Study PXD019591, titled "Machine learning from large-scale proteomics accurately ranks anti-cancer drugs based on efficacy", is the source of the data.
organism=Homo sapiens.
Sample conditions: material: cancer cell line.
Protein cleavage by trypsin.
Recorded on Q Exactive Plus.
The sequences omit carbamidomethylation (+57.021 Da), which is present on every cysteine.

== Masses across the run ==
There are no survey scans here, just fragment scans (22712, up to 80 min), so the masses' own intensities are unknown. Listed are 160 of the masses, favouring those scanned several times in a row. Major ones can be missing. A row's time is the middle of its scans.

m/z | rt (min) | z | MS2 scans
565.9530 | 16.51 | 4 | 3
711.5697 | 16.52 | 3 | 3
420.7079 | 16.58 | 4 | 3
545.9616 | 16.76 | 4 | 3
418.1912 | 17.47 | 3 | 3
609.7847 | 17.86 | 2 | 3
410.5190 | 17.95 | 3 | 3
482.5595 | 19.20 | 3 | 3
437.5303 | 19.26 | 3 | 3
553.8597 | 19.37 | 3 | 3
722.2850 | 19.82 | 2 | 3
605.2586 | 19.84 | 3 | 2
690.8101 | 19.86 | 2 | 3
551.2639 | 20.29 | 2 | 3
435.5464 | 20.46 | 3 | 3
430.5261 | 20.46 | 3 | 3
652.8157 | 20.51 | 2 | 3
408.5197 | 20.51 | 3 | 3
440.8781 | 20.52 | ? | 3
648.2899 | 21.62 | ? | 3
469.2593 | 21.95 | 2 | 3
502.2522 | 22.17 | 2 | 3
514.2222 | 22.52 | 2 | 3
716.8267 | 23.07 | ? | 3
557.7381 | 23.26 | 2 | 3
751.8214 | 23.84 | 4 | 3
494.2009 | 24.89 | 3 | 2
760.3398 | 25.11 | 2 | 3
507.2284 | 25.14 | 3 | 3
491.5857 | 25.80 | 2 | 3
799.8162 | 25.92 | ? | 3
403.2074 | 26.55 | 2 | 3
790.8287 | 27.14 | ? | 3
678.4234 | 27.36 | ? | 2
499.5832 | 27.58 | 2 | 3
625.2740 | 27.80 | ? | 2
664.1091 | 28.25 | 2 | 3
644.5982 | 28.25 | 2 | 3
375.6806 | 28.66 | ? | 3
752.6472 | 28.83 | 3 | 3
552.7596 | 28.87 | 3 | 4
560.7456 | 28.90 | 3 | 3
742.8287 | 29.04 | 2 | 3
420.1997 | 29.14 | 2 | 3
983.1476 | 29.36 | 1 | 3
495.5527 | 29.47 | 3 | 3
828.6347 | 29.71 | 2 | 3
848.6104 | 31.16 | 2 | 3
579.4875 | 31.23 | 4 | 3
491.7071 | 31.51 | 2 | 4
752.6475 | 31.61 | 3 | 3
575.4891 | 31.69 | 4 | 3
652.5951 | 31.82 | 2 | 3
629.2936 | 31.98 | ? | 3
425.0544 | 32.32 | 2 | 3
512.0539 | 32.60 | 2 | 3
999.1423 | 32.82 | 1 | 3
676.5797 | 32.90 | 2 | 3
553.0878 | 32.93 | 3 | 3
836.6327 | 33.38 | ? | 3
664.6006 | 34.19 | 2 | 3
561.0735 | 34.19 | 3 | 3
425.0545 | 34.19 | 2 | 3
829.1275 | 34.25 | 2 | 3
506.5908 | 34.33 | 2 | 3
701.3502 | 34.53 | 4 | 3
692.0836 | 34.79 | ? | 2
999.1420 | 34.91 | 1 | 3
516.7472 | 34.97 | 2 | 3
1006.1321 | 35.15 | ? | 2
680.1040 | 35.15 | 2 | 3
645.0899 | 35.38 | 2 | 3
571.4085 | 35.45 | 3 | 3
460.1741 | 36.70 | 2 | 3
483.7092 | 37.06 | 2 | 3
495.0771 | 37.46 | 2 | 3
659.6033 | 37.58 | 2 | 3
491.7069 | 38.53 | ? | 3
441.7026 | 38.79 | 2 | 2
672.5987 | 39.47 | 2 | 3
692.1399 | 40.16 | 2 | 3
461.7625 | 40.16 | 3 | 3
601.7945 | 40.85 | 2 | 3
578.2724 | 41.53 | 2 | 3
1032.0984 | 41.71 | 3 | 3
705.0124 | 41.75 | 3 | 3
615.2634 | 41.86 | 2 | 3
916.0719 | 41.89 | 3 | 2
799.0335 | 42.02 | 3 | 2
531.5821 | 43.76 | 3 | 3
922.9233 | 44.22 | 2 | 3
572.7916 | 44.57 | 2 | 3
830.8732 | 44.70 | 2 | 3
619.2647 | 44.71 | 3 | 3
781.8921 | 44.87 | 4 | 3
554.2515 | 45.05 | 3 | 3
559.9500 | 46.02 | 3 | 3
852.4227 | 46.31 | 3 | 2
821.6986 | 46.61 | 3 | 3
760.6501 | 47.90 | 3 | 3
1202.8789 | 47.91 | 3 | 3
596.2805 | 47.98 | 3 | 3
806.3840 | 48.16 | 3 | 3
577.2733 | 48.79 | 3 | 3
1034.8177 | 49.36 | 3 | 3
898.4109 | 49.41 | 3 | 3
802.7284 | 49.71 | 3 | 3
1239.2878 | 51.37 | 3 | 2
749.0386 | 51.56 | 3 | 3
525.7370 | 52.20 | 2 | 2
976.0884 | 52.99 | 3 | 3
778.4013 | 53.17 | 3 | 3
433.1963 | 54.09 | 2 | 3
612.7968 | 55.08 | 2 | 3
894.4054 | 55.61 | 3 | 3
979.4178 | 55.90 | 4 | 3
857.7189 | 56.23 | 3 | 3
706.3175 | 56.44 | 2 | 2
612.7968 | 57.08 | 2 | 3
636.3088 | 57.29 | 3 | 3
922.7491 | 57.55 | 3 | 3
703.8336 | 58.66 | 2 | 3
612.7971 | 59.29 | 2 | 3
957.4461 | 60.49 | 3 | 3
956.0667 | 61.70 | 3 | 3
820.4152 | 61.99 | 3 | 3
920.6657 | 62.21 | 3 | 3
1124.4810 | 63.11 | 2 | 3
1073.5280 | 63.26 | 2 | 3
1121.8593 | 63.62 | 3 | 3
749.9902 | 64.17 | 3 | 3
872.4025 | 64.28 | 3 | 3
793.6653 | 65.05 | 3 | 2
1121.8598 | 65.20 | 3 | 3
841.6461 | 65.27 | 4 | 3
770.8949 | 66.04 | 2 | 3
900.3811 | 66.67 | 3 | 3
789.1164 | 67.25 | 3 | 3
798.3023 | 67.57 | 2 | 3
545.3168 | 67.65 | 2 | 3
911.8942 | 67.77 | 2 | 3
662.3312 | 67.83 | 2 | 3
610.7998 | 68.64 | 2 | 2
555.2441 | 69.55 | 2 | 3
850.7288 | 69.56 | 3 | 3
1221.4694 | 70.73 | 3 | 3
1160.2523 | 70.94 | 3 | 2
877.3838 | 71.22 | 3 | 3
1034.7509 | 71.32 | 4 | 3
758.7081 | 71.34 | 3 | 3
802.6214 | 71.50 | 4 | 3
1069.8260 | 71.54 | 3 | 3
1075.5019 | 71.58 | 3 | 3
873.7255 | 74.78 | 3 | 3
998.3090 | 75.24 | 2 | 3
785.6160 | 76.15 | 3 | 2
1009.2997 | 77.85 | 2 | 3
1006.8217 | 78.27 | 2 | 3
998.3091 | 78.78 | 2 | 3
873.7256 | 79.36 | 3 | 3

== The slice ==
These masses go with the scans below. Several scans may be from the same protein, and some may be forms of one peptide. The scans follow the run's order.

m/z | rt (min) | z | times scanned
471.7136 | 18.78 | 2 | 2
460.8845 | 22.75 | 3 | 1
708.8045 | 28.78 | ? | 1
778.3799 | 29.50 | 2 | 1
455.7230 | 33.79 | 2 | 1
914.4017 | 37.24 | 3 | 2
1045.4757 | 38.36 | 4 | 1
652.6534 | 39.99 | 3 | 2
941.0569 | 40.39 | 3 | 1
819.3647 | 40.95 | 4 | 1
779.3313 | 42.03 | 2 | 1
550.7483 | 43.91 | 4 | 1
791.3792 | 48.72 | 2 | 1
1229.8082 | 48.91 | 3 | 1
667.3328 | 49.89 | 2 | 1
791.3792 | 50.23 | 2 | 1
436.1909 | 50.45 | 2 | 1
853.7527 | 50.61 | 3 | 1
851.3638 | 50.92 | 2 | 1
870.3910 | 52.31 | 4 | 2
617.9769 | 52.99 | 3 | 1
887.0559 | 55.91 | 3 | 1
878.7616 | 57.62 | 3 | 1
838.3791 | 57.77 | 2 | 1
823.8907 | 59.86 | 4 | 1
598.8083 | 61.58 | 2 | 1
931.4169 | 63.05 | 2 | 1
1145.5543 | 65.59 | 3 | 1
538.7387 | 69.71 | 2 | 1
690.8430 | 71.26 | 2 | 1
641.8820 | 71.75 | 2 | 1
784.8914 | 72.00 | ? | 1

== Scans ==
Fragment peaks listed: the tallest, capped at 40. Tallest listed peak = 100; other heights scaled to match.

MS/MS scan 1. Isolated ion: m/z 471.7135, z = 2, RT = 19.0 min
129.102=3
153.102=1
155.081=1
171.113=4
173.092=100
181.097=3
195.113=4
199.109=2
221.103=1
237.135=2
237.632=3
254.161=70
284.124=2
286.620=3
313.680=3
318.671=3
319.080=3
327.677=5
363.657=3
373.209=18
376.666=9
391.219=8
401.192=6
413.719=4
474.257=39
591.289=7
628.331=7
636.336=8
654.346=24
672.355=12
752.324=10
Best candidate: RPHT(ph)PTPG [almost certain]
Fragment ions: y2 = 173.092 | b2 = 254.161 | b4-H3PO4 = 474.257 | b3-H2O = 373.209 | b6-H3PO4 = 672.355 | b6-H2O = 752.324 | b6-H2O^2+ = 376.666 | b3 = 391.219 | y6-H3PO4 = 591.289 | internal PT-CO = 171.113 | b4-H3PO4^2+ = 237.632 | internal HT(ph) = 319.080 | internal PT-H2O = 181.097 | b4^2+ = 286.620 | b2-NH3 = 237.135 | internal PT = 199.109 | y2-H2O = 155.081

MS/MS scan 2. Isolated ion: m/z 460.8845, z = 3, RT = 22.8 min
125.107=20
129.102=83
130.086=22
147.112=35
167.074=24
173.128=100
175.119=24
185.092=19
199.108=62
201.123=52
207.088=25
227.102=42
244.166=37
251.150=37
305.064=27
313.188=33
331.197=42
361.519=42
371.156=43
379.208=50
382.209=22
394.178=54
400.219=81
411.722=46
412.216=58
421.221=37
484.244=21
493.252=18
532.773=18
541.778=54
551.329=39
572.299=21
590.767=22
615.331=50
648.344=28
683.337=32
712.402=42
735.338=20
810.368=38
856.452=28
Best candidate: LSPEGSPSKS(ph)PSK [highly likely]
Fragment ions: a2 = 173.128 | y1-H2O = 129.102 | y4-H3PO4 = 400.219 | y11^3+ = 394.178 | y11-H3PO4^2+ = 541.778 | b2 = 201.123 | internal SPEG = 371.156 | y7-H3PO4 = 712.402 | y3 = 331.197 | y7 = 810.368 | y1 = 147.112 | y3-H2O = 313.188 | y9-H3PO4 = 856.452 | y1-NH3 = 130.086 | y11^2+ = 590.767 | b5 = 484.244 | y10-H3PO4^2+ = 493.252

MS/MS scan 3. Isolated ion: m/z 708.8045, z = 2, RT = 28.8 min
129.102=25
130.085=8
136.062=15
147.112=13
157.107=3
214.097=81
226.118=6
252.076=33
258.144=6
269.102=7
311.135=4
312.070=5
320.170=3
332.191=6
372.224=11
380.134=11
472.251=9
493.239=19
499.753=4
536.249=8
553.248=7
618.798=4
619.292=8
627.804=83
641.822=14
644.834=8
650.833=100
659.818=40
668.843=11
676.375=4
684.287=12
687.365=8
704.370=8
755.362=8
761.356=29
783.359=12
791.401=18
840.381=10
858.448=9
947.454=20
Best candidate: KES(ph)NSSSNQLDK [less likely]; else KESNS(ph)SSNQLDK [less likely]; else KESNSS(ph)SNQLDK [less likely]
Too few site-determining ions to place the modification firmly.
Fragment ions (best match): parent-H3PO4^2+ = 659.818 | y1-H2O = 129.102 | y7 = 791.401 | y1 = 147.112 | y6 = 704.370 | y1-NH3 = 130.085 | b2 = 258.144

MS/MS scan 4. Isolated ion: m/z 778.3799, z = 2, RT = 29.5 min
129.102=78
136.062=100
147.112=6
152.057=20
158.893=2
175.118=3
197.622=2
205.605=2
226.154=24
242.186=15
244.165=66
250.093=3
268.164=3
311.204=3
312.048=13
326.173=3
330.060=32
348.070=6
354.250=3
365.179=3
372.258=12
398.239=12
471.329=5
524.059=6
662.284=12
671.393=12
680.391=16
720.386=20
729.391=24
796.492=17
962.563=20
Best candidate: IKSS(ph)PS(ph)PEVVKPK [about even]; else IKS(ph)SPS(ph)PEVVKPK [about even]
Too few site-determining ions to place the modification firmly.
Fragment ions (best match): y1-H2O = 129.102 | y2 = 244.165 | y2-H2O = 226.154 | parent-H3PO4^2+ = 729.391 | y9-H3PO4 = 962.563 | y7 = 796.492 | b2 = 242.186 | y3 = 372.258 | b4-H3PO4 = 398.239 | b6-H3PO4 = 662.284 | y1 = 147.112 | y4 = 471.329 | y3-H2O = 354.250 | internal PEV = 326.173 | b3-H2O = 311.204

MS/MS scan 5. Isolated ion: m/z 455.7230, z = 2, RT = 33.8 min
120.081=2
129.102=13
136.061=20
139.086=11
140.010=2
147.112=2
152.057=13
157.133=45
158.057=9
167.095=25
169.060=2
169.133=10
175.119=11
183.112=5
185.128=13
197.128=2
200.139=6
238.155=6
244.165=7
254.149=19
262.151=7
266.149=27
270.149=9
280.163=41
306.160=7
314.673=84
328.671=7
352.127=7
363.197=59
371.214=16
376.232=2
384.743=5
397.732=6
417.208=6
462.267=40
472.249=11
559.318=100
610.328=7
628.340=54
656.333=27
Best candidate: ALS(ph)PVTSR [almost certain]
Fragment ions: y5 = 559.318 | y6-H3PO4^2+ = 314.673 | y3 = 363.197 | y6-H3PO4 = 628.340 | a2 = 157.133 | y5^2+ = 280.163 | y4 = 462.267 | b3-H3PO4 = 254.149 | y7-H3PO4^2+ = 371.214 | b2 = 185.128 | y1 = 175.119 | internal PV-CO = 169.133 | b3 = 352.127 | y2 = 262.151 | internal PV = 197.128

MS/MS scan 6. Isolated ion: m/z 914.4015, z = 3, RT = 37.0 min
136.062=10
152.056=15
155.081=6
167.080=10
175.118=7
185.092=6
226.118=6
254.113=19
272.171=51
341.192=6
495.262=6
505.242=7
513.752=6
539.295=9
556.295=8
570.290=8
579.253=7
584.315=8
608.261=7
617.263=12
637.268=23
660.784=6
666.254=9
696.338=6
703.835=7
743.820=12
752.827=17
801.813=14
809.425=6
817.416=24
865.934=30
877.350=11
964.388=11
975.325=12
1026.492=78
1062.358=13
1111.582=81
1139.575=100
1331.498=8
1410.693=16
Best candidate: ATASPRPSSGNIPSSPTASGGGS(ph)PTS(ph)PR [highly likely]
Fragment ions: b12 = 1139.575 | a12 = 1111.582 | b11 = 1026.492 | y2 = 272.171 | y5 = 637.268 | y16-H3PO4^2+ = 752.827 | b15 = 1410.693 | y16^2+ = 801.813 | y10 = 1062.358 | y13-H3PO4^2+ = 617.263 | y9 = 975.325 | y9-H3PO4 = 877.350 | y10-H3PO4 = 964.388 | internal SP-H2O = 167.080 | y13^2+ = 666.254 | y5-H3PO4 = 539.295 | y13 = 1331.498 | b6 = 584.315 | b12^2+ = 570.290 | y1 = 175.118 | b11-NH3^2+ = 505.242 | internal SP = 185.092 | b2-H2O = 155.081 | b3-H2O = 226.118 | b11^2+ = 513.752 | y14-H3PO4^2+ = 660.784 | b7^2+ = 341.192

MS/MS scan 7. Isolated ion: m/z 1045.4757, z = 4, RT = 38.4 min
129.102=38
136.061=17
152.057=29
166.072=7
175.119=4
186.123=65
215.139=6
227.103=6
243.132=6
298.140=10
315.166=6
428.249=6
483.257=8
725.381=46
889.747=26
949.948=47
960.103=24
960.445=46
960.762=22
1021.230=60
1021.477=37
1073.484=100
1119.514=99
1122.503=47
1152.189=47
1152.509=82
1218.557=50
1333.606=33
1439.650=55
Best candidate: IEGKPEAPPSQS(ph)PNPSTHVCSPSPMLSERPQNNCVNR [about even]; else IEGKPEAPPS(ph)QSPNPSTHVCSPSPMLSERPQNNCVNR [less likely]
Too few site-determining ions to place the modification firmly.
Fragment ions (best match): y18^2+ = 1073.484 | y25^2+ = 1439.650 | y30^3+ = 1152.189 | y16^2+ = 949.948 | y25^3+ isotope = 960.445 | b7 = 725.381 | y23^3+ = 889.747 | y25^3+ = 960.103 | internal PEA = 298.140 | a2 = 215.139 | b4 = 428.249 | internal EGK = 315.166 | b2 = 243.132 | y1 = 175.119

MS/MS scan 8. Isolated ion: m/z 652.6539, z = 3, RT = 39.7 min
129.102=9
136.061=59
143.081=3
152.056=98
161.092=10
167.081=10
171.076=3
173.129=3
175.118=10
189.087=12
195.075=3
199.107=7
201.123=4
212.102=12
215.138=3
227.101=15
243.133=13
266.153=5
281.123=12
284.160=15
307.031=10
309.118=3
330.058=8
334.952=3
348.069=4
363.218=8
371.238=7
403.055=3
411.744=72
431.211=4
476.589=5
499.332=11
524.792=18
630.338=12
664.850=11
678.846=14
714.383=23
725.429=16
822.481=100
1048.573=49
Best candidate: TSLEVS(ph)PNPEPPEKPVR [almost certain]
Fragment ions: y7 = 822.481 | y7^2+ = 411.744 | y9 = 1048.573 | y13-H3PO4^2+ = 714.383 | y9^2+ = 524.792 | y6 = 725.429 | b3-H2O = 284.160 | internal PE = 227.101 | internal LE = 243.133 | y11^2+ = 630.338 | internal PN = 212.102 | b2 = 189.087 | y4 = 499.332 | y12-H3PO4^2+ = 664.850 | a2 = 161.092 | y1 = 175.118 | y6^2+ = 363.218 | y3 = 371.238 | internal PE-CO = 199.107 | b4 = 431.211 | internal SL = 201.123 | internal LE-CO = 215.138 | b2-H2O = 171.076 | internal SL-CO = 173.129

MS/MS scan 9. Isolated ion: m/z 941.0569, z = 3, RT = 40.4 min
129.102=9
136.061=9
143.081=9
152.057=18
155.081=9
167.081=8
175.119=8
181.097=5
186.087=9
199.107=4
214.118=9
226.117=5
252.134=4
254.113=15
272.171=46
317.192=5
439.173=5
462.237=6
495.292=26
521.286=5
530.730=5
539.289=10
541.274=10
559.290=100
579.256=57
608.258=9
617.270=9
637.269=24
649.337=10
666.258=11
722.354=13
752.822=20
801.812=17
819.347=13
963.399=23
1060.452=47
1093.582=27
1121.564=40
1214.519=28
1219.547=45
Best candidate: ATAS(ph)PRPSSGNIPSSPT(ph)ASGGGSPTS(ph)PR [less likely]; else ATASPRPS(ph)SGNIPSSPTAS(ph)GGGSPTS(ph)PR [less likely]; else ATASPRPS(ph)SGNIPSSPTASGGGS(ph)PTS(ph)PR [less likely]; else AT(ph)ASPRPSSGNIPSSPT(ph)ASGGGSPTS(ph)PR [less likely]
Too few site-determining ions to place the modification firmly.
Fragment ions (best match): y2 = 272.171 | b12 = 1219.547 | b12-H3PO4 = 1121.564 | y5 = 637.269 | y16-H3PO4^2+ = 752.822 | y16^2+ = 801.812 | y13^2+ = 666.258 | y5-H3PO4 = 539.289 | y13-H3PO4^2+ = 617.270 | b2-H2O = 155.081 | y1 = 175.119 | b3-H2O = 226.117 | y3 = 439.173

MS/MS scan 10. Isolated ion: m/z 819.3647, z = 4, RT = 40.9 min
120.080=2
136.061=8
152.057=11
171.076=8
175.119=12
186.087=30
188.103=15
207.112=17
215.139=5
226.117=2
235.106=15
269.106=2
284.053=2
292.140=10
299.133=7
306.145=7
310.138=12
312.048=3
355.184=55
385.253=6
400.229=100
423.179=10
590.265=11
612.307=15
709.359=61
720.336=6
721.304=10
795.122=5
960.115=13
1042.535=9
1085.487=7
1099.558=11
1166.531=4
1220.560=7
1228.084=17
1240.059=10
Best candidate: (ac)-AGQPGHMPHGGSSNNLCHT(ph)LGPVHPPDPQR [less likely]; else (ac)-AGQPGHMPHGGS(ph)SNNLCHTLGPVHPPDPQR [less likely]; else (ac)-AGQPGHMPHGGSS(ph)NNLCHTLGPVHPPDPQR [less likely]
Too few site-determining ions to place the modification firmly.
Fragment ions (best match): y3 = 400.229 | y6 = 709.359 | y6^2+ = 355.184 | internal GQ = 186.087 | y5 = 612.307 | y1 = 175.119 | internal PPD = 310.138 | y10 = 1099.558 | b6 = 590.265 | internal PGHM = 423.179 | internal PGH = 292.140 | b7 = 721.304 | y9 = 1042.535 | b2 = 171.076 | b3 = 299.133 | internal QP = 226.117 | internal HM = 269.106

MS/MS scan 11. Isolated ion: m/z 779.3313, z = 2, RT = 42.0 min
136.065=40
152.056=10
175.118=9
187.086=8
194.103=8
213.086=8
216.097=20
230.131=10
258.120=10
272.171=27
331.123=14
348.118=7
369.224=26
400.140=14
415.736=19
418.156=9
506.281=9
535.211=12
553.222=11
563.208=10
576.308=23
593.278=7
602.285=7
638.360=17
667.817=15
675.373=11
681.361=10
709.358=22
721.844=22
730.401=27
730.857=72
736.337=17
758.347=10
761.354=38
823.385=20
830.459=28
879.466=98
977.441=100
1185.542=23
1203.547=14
Best candidate: SQDSYPGSPSLS(ph)PR [highly likely]; else SQDSYPGSPS(ph)LSPR [less likely]
Too few site-determining ions to place the modification firmly.
Fragment ions (best match): y9 = 977.441 | y9-H3PO4 = 879.466 | y2 = 272.171 | b2 = 216.097 | y6 = 736.337 | y6-H3PO4 = 638.360 | b3 = 331.123 | b4-H2O = 400.140 | b5-H2O = 563.208 | b4 = 418.156 | y1 = 175.118

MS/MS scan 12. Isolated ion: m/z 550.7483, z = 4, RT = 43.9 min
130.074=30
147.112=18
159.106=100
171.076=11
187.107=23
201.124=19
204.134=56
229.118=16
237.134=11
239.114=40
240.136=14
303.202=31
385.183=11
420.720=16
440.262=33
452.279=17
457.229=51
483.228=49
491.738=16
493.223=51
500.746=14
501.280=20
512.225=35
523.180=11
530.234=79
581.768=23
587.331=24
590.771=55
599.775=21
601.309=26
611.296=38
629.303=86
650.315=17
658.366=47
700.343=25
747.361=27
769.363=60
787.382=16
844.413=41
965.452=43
Best candidate: HTFSGVASVESSS(ph)GEAFHVGK [highly likely]; else HTFSGVASVESS(ph)SGEAFHVGK [less likely]
Too few site-determining ions to place the modification firmly.
Fragment ions (best match): b6 = 629.303 | b5 = 530.234 | b8-H2O = 769.363 | y2 = 204.134 | y9-H3PO4^2+ = 457.229 | y6 = 658.366 | b2 = 239.114 | b6-H2O = 611.296 | b5-H2O = 512.225 | y4 = 440.262 | y3 = 303.202 | a6 = 601.309 | b7 = 700.343 | y5 = 587.331 | y2-NH3 = 187.107 | internal VE-CO = 201.124 | y1 = 147.112 | internal VE = 229.118 | y10-H3PO4^2+ = 500.746 | b8-H2O^2+ = 385.183 | internal HV = 237.134

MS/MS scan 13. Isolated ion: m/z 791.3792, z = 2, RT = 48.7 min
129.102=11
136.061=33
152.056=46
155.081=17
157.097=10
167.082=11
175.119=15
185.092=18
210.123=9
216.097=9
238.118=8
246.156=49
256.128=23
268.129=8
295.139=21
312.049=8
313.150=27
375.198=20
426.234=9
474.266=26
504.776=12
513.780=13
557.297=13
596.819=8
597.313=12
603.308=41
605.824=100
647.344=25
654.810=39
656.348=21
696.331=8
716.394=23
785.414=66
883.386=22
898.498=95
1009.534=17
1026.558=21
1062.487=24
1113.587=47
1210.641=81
Best candidate: ATTPSQLS(ph)IEVEAR [almost certain]
Fragment ions: y11-H3PO4^2+ = 605.824 | y8-H3PO4 = 898.498 | y11-H3PO4 = 1210.641 | y7-H3PO4 = 785.414 | y2 = 246.156 | y10-H3PO4 = 1113.587 | y5 = 603.308 | y11^2+ = 654.810 | internal PSQ = 313.150 | y4 = 474.266 | y6 = 716.394 | b3-H2O = 256.128 | y7 = 883.386 | y9-H3PO4 = 1026.558 | y12-H3PO4^2+ = 656.348 | internal PSQ-H2O = 295.139 | y3 = 375.198 | internal PS = 185.092 | b2-H2O = 155.081 | y1 = 175.119 | y9-H3PO4^2+ = 513.780 | y10-H3PO4^2+ = 557.297 | internal PS-H2O = 167.082 | internal PS-CO = 157.097 | internal PSQL = 426.234 | internal SQ = 216.097 | y12-H2O^2+ = 696.331

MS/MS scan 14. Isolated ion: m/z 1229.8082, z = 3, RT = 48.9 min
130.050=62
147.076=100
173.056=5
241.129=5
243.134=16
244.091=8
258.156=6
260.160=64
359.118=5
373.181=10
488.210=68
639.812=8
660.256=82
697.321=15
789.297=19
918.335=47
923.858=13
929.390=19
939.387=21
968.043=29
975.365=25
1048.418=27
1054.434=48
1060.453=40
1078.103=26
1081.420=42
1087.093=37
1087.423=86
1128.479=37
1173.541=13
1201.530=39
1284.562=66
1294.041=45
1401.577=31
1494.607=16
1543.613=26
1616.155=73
Best candidate: TRDDGDEEGLLT(ph)HS(ph)EEELEHSQDTDADDGALQ [more likely than not]; else TRDDGDEEGLLTHS(ph)EEELEHS(ph)QDTDADDGALQ [less likely]; else TRDDGDEEGLLT(ph)HSEEELEHS(ph)QDTDADDGALQ [less likely]
Too few site-determining ions to place the modification firmly.
Fragment ions (best match): y1 = 147.076 | b6 = 660.256 | b4 = 488.210 | b12-H3PO4 = 1284.562 | y2 = 260.160 | y1-NH3 = 130.050 | b8 = 918.335 | b11 = 1201.530 | b9 = 975.365 | b7 = 789.297 | y2-NH3 = 243.134 | a11 = 1173.541 | b16-H3PO4^2+ = 923.858 | b3 = 373.181 | internal QD = 244.091 | b2 = 258.156 | internal ADDG = 359.118 | b2-NH3 = 241.129 | internal DG = 173.056

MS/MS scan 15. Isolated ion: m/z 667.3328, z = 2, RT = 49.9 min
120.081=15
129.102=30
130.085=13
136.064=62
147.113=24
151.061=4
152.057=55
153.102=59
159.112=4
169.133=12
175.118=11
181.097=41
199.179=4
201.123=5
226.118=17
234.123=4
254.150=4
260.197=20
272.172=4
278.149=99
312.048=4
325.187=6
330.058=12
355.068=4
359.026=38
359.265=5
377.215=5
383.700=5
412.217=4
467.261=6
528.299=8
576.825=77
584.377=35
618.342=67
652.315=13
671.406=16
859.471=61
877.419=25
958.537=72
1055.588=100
Best candidate: T(ph)PPVGMSPQVLK [almost certain]
Fragment ions: y10 = 1055.588 | b3-H3PO4 = 278.149 | y11^2+ = 576.825 | y9 = 958.537 | parent-H3PO4^2+ = 618.342 | y8 = 859.471 | b2-H3PO4 = 181.097 | y5 = 584.377 | y1-H2O = 129.102 | b9-H3PO4 = 877.419 | y1 = 147.113 | y2 = 260.197 | internal PQ = 226.118 | y6 = 671.406 | b7-H3PO4 = 652.315 | y1-NH3 = 130.085 | y10^2+ = 528.299 | internal PQV = 325.187 | y3 = 359.265 | b4-H3PO4 = 377.215 | internal SPQV = 412.217 | internal PVG = 254.150

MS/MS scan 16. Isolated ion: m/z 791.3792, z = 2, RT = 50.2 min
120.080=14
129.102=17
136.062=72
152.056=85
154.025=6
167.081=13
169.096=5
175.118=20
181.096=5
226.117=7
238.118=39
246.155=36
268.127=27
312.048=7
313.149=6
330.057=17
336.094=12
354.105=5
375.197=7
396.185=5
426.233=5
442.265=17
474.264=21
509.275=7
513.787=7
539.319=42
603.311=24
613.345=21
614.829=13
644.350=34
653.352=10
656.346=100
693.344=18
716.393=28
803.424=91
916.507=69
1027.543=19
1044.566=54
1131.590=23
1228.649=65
Same precursor as scan 13, but 2 min later. A modification may sit on another residue here, which would move the fragments between the two sites. Shared peaks include that scan's y1, y2, y3, y4, y5 and y6.
Best candidate: ATT(ph)PSQLSIEVEAR [highly likely]
Fragment ions: y12-H3PO4^2+ = 656.346 | y7 = 803.424 | y8 = 916.507 | y11 = 1228.649 | y9 = 1044.566 | y2 = 246.155 | y6 = 716.393 | y5 = 603.311 | y10 = 1131.590 | y4 = 474.264 | y1 = 175.118 | y9-NH3 = 1027.543 | internal QLSI = 442.265 | y11^2+ = 614.829 | b3-H2O = 336.094 | y3 = 375.197 | y9-H2O^2+ = 513.787 | internal PSQ = 313.149 | b3 = 354.105 | internal PSQL = 426.233

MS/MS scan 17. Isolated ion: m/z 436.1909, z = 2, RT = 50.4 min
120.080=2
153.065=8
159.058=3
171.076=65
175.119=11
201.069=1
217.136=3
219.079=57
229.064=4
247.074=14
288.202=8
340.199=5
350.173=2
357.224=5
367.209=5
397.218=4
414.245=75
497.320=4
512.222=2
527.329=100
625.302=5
Best candidate: DMLGS(ph)LR [highly likely]
Fragment ions: y5-H3PO4 = 527.329 | y4-H3PO4 = 414.245 | a2 = 219.079 | b2 = 247.074 | y1 = 175.119 | y2 = 288.202 | y5 = 625.302 | y3-H3PO4 = 357.224 | b2-H2O = 229.064 | y4 = 512.222

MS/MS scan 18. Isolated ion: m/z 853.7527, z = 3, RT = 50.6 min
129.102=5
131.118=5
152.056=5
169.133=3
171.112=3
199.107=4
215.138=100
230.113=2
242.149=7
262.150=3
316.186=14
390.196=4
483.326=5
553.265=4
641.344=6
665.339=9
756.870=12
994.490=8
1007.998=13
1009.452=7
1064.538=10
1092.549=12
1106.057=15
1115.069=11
Best candidate: KLQLGTSQEGQGQTAS(ph)HGELLTPV [less likely]; else KLQLGTS(ph)QEGQGQTASHGELLTPV [less likely]; else KLQLGTSQEGQGQT(ph)ASHGELLTPV [less likely]; else KLQLGT(ph)SQEGQGQTASHGELLTPV [less likely]
Too few site-determining ions to place the modification firmly.
Fragment ions (best match): y2 = 215.138 | y3 = 316.186 | b19^2+ = 1009.452 | internal LQ = 242.149 | b4 = 483.326 | internal TP = 199.107 | internal LG = 171.112 | internal QT = 230.113

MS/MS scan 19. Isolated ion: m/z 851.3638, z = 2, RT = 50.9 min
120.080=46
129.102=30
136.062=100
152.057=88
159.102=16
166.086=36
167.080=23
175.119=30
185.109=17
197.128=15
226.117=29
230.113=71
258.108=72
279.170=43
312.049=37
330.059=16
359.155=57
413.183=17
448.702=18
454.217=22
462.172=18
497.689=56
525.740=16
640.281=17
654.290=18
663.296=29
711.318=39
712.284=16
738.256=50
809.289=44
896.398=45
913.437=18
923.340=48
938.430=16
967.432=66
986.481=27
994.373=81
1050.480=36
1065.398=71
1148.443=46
Best candidate: RNNS(ph)GEAGGAATQELF [almost certain]
Fragment ions: b10 = 994.373 | internal QE = 258.108 | internal TQ = 230.113 | b11-H3PO4 = 967.432 | internal TQE = 359.155 | b10^2+ = 497.689 | b6 = 738.256 | b9 = 923.340 | b12-H2O = 1148.443 | Imm-F = 120.080 | b10-H3PO4 = 896.398 | b7 = 809.289 | y2 = 279.170 | b7-H3PO4 = 711.318 | y1 = 166.086 | b14-H3PO4^2+ = 663.296 | b4-H3PO4 = 454.217 | b9^2+ = 462.172 | b10-H3PO4^2+ = 448.702 | b6-H3PO4 = 640.281 | b9-H3PO4^2+ = 413.183 | b14^2+ = 712.284

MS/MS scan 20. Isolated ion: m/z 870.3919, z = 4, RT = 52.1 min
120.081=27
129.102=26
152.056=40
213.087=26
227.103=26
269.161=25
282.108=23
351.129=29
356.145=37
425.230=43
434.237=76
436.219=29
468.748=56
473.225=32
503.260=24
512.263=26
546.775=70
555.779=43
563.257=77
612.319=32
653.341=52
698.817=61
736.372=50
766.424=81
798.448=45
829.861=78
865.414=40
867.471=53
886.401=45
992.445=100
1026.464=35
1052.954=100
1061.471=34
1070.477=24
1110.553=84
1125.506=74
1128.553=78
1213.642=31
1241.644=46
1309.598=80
Best candidate: RPPSQSLTSSSLSS(ph)PDIFDSPSPEEDKEEHI [about even]; else RPPSQSLTS(ph)SSLSSPDIFDSPSPEEDKEEHI [less likely]; else RPPSQSLTSS(ph)SLSSPDIFDSPSPEEDKEEHI [less likely]
Too few site-determining ions to place the modification firmly.
Fragment ions (best match): y17^2+ = 992.445 | b11-H2O = 1110.553 | b7 = 766.424 | y11 = 1309.598 | b11 = 1128.553 | y14^2+ = 829.861 | y9^2+ = 563.257 | b8^2+ = 434.237 | y9 = 1125.506 | y12^2+ = 698.817 | b9-H2O^2+ = 468.748 | b8 = 867.471 | b6 = 653.341 | b12 = 1241.644 | y15^2+ = 886.401 | b11-H2O^2+ = 555.779 | b8-H2O^2+ = 425.230 | internal PEE = 356.145 | b12-H2O^2+ = 612.319 | Imm-F = 120.081 | b10-H2O^2+ = 512.263 | internal PD = 213.087 | internal PE = 227.103 | y2 = 269.161 | y19-H3PO4^2+ = 1070.477

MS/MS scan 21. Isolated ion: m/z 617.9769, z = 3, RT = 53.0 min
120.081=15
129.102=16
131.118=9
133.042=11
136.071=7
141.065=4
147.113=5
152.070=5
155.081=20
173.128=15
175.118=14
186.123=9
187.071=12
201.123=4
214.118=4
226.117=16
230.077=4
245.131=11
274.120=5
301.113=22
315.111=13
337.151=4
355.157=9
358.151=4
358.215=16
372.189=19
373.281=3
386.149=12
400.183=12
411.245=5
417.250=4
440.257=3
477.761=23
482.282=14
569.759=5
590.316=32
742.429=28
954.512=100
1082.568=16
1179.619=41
Best candidate: ADNVICPGAPDFLAHVR [almost certain]
Fragment ions: y8 = 954.512 | y11 = 1179.619 | y11^2+ = 590.316 | y6 = 742.429 | y8^2+ = 477.761 | b3 = 301.113 | internal PG = 155.081 | a4 = 372.189 | internal PGA = 226.117 | y10 = 1082.568 | Imm-F = 120.081 | y1 = 175.118 | y4 = 482.282 | internal CPG = 315.111 | internal CPGA = 386.149 | b4 = 400.183 | b2 = 187.071 | Imm-C(cam) = 133.042 | internal NV-CO = 186.123 | internal IC = 274.120 | y3 = 411.245 | internal DN = 230.077 | internal NV = 214.118

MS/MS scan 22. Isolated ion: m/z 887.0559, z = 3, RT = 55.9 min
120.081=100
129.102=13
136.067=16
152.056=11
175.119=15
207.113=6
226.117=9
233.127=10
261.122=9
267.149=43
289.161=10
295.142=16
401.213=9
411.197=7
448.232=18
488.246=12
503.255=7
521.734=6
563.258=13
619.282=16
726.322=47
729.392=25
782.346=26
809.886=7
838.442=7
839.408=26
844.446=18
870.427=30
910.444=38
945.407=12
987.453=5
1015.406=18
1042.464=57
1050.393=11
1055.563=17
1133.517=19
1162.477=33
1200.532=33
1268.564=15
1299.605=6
Best candidate: FFSSETTAAHS(ph)LVGTPYYMSPER via the M+1 peak [highly likely]
Fragment ions: Imm-F = 120.081 | y8 = 1042.464 | a2 = 267.149 | y10 = 1200.532 | y6 = 782.346 | y21-H3PO4^2+ = 1133.517 | y5 = 619.282 | b2 = 295.142 | y1 = 175.119 | y9-H2O^2+ = 563.258 | y7 = 945.407 | y4 = 488.246 | internal PY-CO = 233.127 | internal PY = 261.122 | y3 = 401.213 | y14-H3PO4^2+ = 809.886 | y8^2+ = 521.734 | y11 = 1299.605

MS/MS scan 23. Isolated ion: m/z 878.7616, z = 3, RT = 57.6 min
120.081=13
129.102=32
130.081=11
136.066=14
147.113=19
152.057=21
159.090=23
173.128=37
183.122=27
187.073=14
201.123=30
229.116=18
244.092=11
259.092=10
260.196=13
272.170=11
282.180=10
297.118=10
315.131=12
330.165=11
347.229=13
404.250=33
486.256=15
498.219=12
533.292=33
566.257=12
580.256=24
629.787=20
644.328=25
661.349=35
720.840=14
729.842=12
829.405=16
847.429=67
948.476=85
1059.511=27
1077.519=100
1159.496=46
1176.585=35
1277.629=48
Best candidate: ADQGQSWKEEVVTVETWQEGSLK [almost certain]
Fragment ions: y9 = 1077.519 | y8 = 948.476 | y7 = 847.429 | y11 = 1277.629 | b10 = 1159.496 | internal VT-CO = 173.128 | y6 = 661.349 | y10 = 1176.585 | y5 = 533.292 | y4 = 404.250 | y1-H2O = 129.102 | internal VT = 201.123 | y9-H2O = 1059.511 | y6-NH3 = 644.328 | b10^2+ = 580.256 | Imm-W = 159.090 | b11^2+ = 629.787 | y1 = 147.113 | internal EV = 229.116 | internal KEEV = 486.256 | b2 = 187.073 | b13-H2O^2+ = 720.840 | y3 = 347.229 | y2 = 260.196 | b3 = 315.131 | b13^2+ = 729.842 | internal TVE = 330.165 | internal DQ = 244.092 | b3-H2O = 297.118 | internal EE = 259.092

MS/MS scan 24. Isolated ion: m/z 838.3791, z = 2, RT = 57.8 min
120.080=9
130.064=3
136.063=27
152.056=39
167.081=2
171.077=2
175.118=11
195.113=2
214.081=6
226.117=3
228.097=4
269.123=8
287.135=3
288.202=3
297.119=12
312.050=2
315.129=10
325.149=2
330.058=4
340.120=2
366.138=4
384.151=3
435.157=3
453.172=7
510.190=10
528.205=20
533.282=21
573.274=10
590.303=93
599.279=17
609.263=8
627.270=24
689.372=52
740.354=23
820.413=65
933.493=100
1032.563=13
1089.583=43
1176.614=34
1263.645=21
Best candidate: S(ph)SGTSSGVLMVGPNFR [about even]; else SS(ph)GTSSGVLMVGPNFR [less likely]; else SSGT(ph)SSGVLMVGPNFR [less likely]
Too few site-determining ions to place the modification firmly.
Fragment ions (best match): y8 = 933.493 | y5 = 590.303 | y7 = 820.413 | y6 = 689.372 | y10 = 1089.583 | y11 = 1176.614 | y12 = 1263.645 | y4 = 533.282 | y9 = 1032.563 | y1 = 175.118 | y5-NH3 = 573.274 | b4-H3PO4 = 315.129 | Imm-F = 120.080 | internal GPN = 269.123 | b3-H3PO4 = 214.081

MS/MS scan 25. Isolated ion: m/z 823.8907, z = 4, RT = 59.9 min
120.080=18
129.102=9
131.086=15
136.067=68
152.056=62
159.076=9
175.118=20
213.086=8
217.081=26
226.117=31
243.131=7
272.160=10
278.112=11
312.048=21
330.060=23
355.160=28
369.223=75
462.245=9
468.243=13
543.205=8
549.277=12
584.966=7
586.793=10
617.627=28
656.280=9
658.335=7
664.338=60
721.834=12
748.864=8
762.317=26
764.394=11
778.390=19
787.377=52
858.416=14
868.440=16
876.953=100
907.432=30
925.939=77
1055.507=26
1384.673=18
Best candidate: SALEKEEPDSENIPQELLSNLGHPES(ph)PPR [highly likely]
Fragment ions: y16-H3PO4^2+ = 876.953 | y16^2+ = 925.939 | y3 = 369.223 | y6-H3PO4 = 664.338 | b7 = 787.377 | internal PQ = 226.117 | internal PQE = 355.160 | y16^3+ = 617.627 | internal SE = 217.081 | y6 = 762.317 | b19^2+ = 1055.507 | y1 = 175.118 | y8-H3PO4 = 858.416 | internal IPQE = 468.243 | b13^2+ = 721.834 | y14-H3PO4^2+ = 764.394 | y11-H3PO4^2+ = 586.793 | b3 = 272.160 | b2 = 159.076 | b12-H2O^2+ = 656.280 | y13^2+ = 748.864 | internal PDSEN = 543.205 | internal PD = 213.086 | internal LE = 243.131 | b6 = 658.335

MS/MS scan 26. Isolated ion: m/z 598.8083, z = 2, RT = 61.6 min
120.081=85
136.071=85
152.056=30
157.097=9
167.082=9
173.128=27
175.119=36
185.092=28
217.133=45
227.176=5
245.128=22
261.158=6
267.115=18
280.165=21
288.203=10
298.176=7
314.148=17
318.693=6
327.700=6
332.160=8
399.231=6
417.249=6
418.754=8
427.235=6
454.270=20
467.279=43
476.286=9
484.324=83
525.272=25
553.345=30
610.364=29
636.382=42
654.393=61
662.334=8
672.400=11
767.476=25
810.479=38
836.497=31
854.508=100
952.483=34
Best candidate: FPSLTS(ph)PVLR [almost certain]
Fragment ions: y8-H3PO4 = 854.508 | Imm-F = 120.081 | y4 = 484.324 | y6-H3PO4 = 654.393 | a2 = 217.133 | y1 = 175.119 | y8 = 952.483 | y5-H3PO4 = 553.345 | internal PS = 185.092 | y9^2+ = 525.272 | y7-H3PO4 = 767.476 | b2 = 245.128 | internal PSL-H2O = 280.165 | b3-H2O = 314.148 | y2 = 288.203 | internal PS-CO = 157.097 | internal PS-H2O = 167.082 | y9-H3PO4^2+ = 476.286 | b3 = 332.160 | internal PSL = 298.176 | y6-H3PO4^2+ = 327.700 | b4-H2O = 427.235

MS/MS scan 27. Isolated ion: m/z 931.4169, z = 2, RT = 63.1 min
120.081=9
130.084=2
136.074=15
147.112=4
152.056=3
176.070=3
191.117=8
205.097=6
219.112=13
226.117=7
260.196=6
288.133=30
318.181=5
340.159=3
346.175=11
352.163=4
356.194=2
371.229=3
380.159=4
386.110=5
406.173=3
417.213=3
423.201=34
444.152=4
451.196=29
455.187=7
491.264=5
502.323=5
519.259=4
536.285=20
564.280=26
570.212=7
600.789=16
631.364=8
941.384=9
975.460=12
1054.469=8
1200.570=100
Best candidate: AFS(ph)YLPQNDDELELK [almost certain]
Fragment ions: y10 = 1200.570 | b3-H3PO4 = 288.133 | b4-H3PO4 = 451.196 | b5-H3PO4 = 564.280 | y10^2+ = 600.789 | Imm-Y = 136.074 | b2 = 219.112 | y8 = 975.460 | Imm-F = 120.081 | a2 = 191.117 | y5 = 631.364 | internal PQNDD = 570.212 | internal PQ = 226.117 | internal PQND = 455.187 | y2 = 260.196 | b3 = 386.110 | y4 = 502.323 | y1 = 147.112 | internal S(ph)YL = 444.152 | internal PQN = 340.159 | y3-H2O = 371.229 | y1-NH3 = 130.084

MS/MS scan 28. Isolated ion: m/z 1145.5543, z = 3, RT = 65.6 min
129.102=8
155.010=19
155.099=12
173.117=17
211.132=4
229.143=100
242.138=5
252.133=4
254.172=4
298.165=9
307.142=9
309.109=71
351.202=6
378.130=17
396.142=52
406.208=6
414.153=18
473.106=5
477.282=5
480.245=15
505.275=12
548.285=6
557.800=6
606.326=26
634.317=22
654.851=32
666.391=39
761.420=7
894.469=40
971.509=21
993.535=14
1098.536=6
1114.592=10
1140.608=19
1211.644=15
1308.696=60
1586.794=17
Best candidate: DIS(ph)PEKSELDLGEPGPPGVEPPPQLLDIQCK [about even]; else DISPEKS(ph)ELDLGEPGPPGVEPPPQLLDIQCK [less likely]
Too few site-determining ions to place the modification firmly.
Fragment ions (best match): y11 = 1308.696 | y16^2+ = 894.469 | y11^2+ = 654.851 | y10^2+ = 606.326 | y18^2+ = 971.509 | internal PPGVE = 480.245 | y10 = 1211.644 | internal PGPPGV = 505.275 | y9 = 1114.592 | y2 = 307.142 | y1-H2O = 129.102 | y4 = 548.285 | internal PGPPG = 406.208 | y9^2+ = 557.800 | internal PPGV = 351.202 | internal PGP = 252.133

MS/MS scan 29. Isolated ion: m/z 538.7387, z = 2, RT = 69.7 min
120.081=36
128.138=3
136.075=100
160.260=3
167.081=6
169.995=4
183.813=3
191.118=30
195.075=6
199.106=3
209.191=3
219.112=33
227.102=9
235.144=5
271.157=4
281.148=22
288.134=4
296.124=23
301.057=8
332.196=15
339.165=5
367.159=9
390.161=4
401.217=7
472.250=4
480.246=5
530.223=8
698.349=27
Best candidate: AFLAS(ph)PEYV [almost certain]
Fragment ions: Imm-Y = 136.075 | Imm-F = 120.081 | b2 = 219.112 | a2 = 191.118 | b7-H3PO4 = 698.349 | y2 = 281.148 | b3 = 332.196 | internal PE = 227.102 | parent-NH3^2+ = 530.223 | b5-H3PO4 = 472.250 | internal PE-CO = 199.106

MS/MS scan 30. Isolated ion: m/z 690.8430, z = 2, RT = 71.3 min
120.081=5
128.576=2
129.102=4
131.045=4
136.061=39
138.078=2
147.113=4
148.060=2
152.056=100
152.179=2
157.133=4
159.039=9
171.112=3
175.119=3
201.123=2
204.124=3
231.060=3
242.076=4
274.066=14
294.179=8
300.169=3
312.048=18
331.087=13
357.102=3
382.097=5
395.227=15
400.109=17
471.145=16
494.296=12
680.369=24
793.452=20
Best candidate: (carb)-DDGSAVIWVTFK [highly likely]
Fragment ions: y5 = 680.369 | y6 = 793.452 | b4-H2O = 400.109 | b5-H2O = 471.145 | y3 = 395.227 | b2 = 274.066 | b3 = 331.087 | y4 = 494.296 | b1 = 159.039 | y2 = 294.179 | Imm-F = 120.081 | a1 = 131.045 | y1 = 147.113 | y1-H2O = 129.102 | internal IW = 300.169 | internal AV = 171.112 | internal VT = 201.123

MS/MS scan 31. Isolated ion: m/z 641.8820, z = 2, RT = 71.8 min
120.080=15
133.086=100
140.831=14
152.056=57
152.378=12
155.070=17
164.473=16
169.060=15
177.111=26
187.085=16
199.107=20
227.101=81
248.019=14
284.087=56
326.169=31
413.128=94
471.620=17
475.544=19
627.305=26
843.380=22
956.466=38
Best candidate: no peptide assigned

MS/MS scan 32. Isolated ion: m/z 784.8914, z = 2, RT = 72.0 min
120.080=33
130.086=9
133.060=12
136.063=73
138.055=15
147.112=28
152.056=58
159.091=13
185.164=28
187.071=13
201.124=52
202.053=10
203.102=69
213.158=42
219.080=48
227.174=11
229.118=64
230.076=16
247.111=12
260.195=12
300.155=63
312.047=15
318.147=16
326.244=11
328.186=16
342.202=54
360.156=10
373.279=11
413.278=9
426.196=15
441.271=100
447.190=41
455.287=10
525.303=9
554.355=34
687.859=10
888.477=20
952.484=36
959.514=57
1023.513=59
Best candidate: DLAM(ox)VASDM(ox)MVLLK [about even]; else DLAM(ox)VASDMM(ox)VLLK [about even]
Too few site-determining ions to place the modification firmly.
Fragment ions (best match): b2 = 229.118 | b3 = 300.155 | y9 = 1023.513 | y9-CH4SO = 959.514 | a2 = 201.124 | b4 = 447.190 | y8 = 952.484 | y1 = 147.112 | y8-CH4SO = 888.477 | internal AM(ox)V = 318.147 | y2 = 260.195 | y3 = 373.279 | internal VLL = 326.244 | y1-NH3 = 130.086

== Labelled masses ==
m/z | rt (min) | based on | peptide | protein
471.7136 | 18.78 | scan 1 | RPHT(ph)PTPG | TRA2B
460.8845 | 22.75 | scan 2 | LSPEGSPSKS(ph)PSK | ADD3
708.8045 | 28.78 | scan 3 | KES(ph)NSSSNQLDK (only a guess) | BCLAF3 (or a close relative), if the peptide is right
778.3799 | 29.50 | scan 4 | IKSS(ph)PS(ph)PEVVKPK (site uncertain) | JMJD1C
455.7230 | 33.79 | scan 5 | ALS(ph)PVTSR | EP400
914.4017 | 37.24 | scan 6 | ATASPRPSSGNIPSSPTASGGGS(ph)PTS(ph)PR | BIN2
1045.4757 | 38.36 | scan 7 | IEGKPEAPPSQS(ph)PNPSTHVCSPSPMLSERPQNNCVNR (only a guess) | TET2, if the peptide is right
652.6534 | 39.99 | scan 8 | TSLEVS(ph)PNPEPPEKPVR | BIN2
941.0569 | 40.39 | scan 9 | ATAS(ph)PRPSSGNIPSSPT(ph)ASGGGSPTS(ph)PR (only a guess) | BIN2, if the peptide is right
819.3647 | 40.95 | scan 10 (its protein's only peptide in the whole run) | (ac)-AGQPGHMPHGGSSNNLCHT(ph)LGPVHPPDPQR (site uncertain) | NEK6 (rests on one peptide)
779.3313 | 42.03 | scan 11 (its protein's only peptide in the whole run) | SQDSYPGSPSLS(ph)PR (site uncertain) | RANBP10 (rests on one peptide)
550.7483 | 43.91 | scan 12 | HTFSGVASVESSS(ph)GEAFHVGK (site uncertain) | AHSG of Bos taurus, a contaminant
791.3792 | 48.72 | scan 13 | ATTPSQLS(ph)IEVEAR | NHSL2
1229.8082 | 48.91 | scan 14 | TRDDGDEEGLLT(ph)HS(ph)EEELEHSQDTDADDGALQ (uncertain) | RALY, if the peptide is right
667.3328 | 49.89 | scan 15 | T(ph)PPVGMSPQVLK | KIF26B
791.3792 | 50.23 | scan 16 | ATT(ph)PSQLSIEVEAR | NHSL2
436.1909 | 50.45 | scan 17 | DMLGS(ph)LR | CDC42EP4
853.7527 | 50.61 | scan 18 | KLQLGTSQEGQGQTAS(ph)HGELLTPV (only a guess) | CAMK1, if the peptide is right
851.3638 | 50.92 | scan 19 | RNNS(ph)GEAGGAATQELF | ZNF574
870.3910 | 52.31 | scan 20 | RPPSQSLTSSSLSS(ph)PDIFDSPSPEEDKEEHI (site uncertain) | SH3KBP1
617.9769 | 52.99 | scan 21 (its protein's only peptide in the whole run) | ADNVICPGAPDFLAHVR | COMT (rests on one peptide)
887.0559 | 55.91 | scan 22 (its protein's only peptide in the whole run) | FFSSETTAAHS(ph)LVGTPYYMSPER via the M+1 peak | NEK6 (rests on one peptide)
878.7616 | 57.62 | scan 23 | ADQGQSWKEEVVTVETWQEGSLK | GSTP1
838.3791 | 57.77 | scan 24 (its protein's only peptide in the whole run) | S(ph)SGTSSGVLMVGPNFR (site uncertain) | CSNK1G2 (rests on one peptide)
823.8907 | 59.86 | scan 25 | SALEKEEPDSENIPQELLSNLGHPES(ph)PPR | SKP2
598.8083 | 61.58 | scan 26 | FPSLTS(ph)PVLR | NHSL2
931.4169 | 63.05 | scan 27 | AFS(ph)YLPQNDDELELK | SH3KBP1
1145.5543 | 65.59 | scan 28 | DIS(ph)PEKSELDLGEPGPPGVEPPPQLLDIQCK (only a guess) | ZNF318, if the peptide is right
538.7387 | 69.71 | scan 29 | AFLAS(ph)PEYV | GSTP1
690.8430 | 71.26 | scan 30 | (carb)-DDGSAVIWVTFK | COTL1
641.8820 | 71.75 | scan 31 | unknown | -
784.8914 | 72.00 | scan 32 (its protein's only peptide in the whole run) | DLAM(ox)VASDM(ox)MVLLK (site uncertain) | SCPEP1 (rests on one peptide)

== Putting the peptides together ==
- Scans 6 and 8: 2 peptides of Bridging integrator 2 (BIN2, Q9UBW5). These scans cover residues 422-449 and 461-477 of its 565 residues. Scan 9 may belong here too.
- Scans 10 and 22: 2 peptides of Serine/threonine-protein kinase Nek6 (NEK6, Q9HC98). These scans cover residues 2-31 and 196-218 of its 313 residues.
- Scans 13, 16 and 26: 2 peptides of NHS-like protein 2 (NHSL2, Q5HYW2). These scans cover residues 337-346 and 684-697 of its 1225 residues.
- Scans 20 and 27: 2 peptides of SH3 domain-containing kinase-binding protein 1 (SH3KBP1, Q96B97). These scans cover residues 106-120 and 490-520 of its 665 residues.
- Scans 23 and 29: 2 peptides of Glutathione S-transferase P (GSTP1, P09211). These scans cover residues 23-45 and 192-200 of its 210 residues.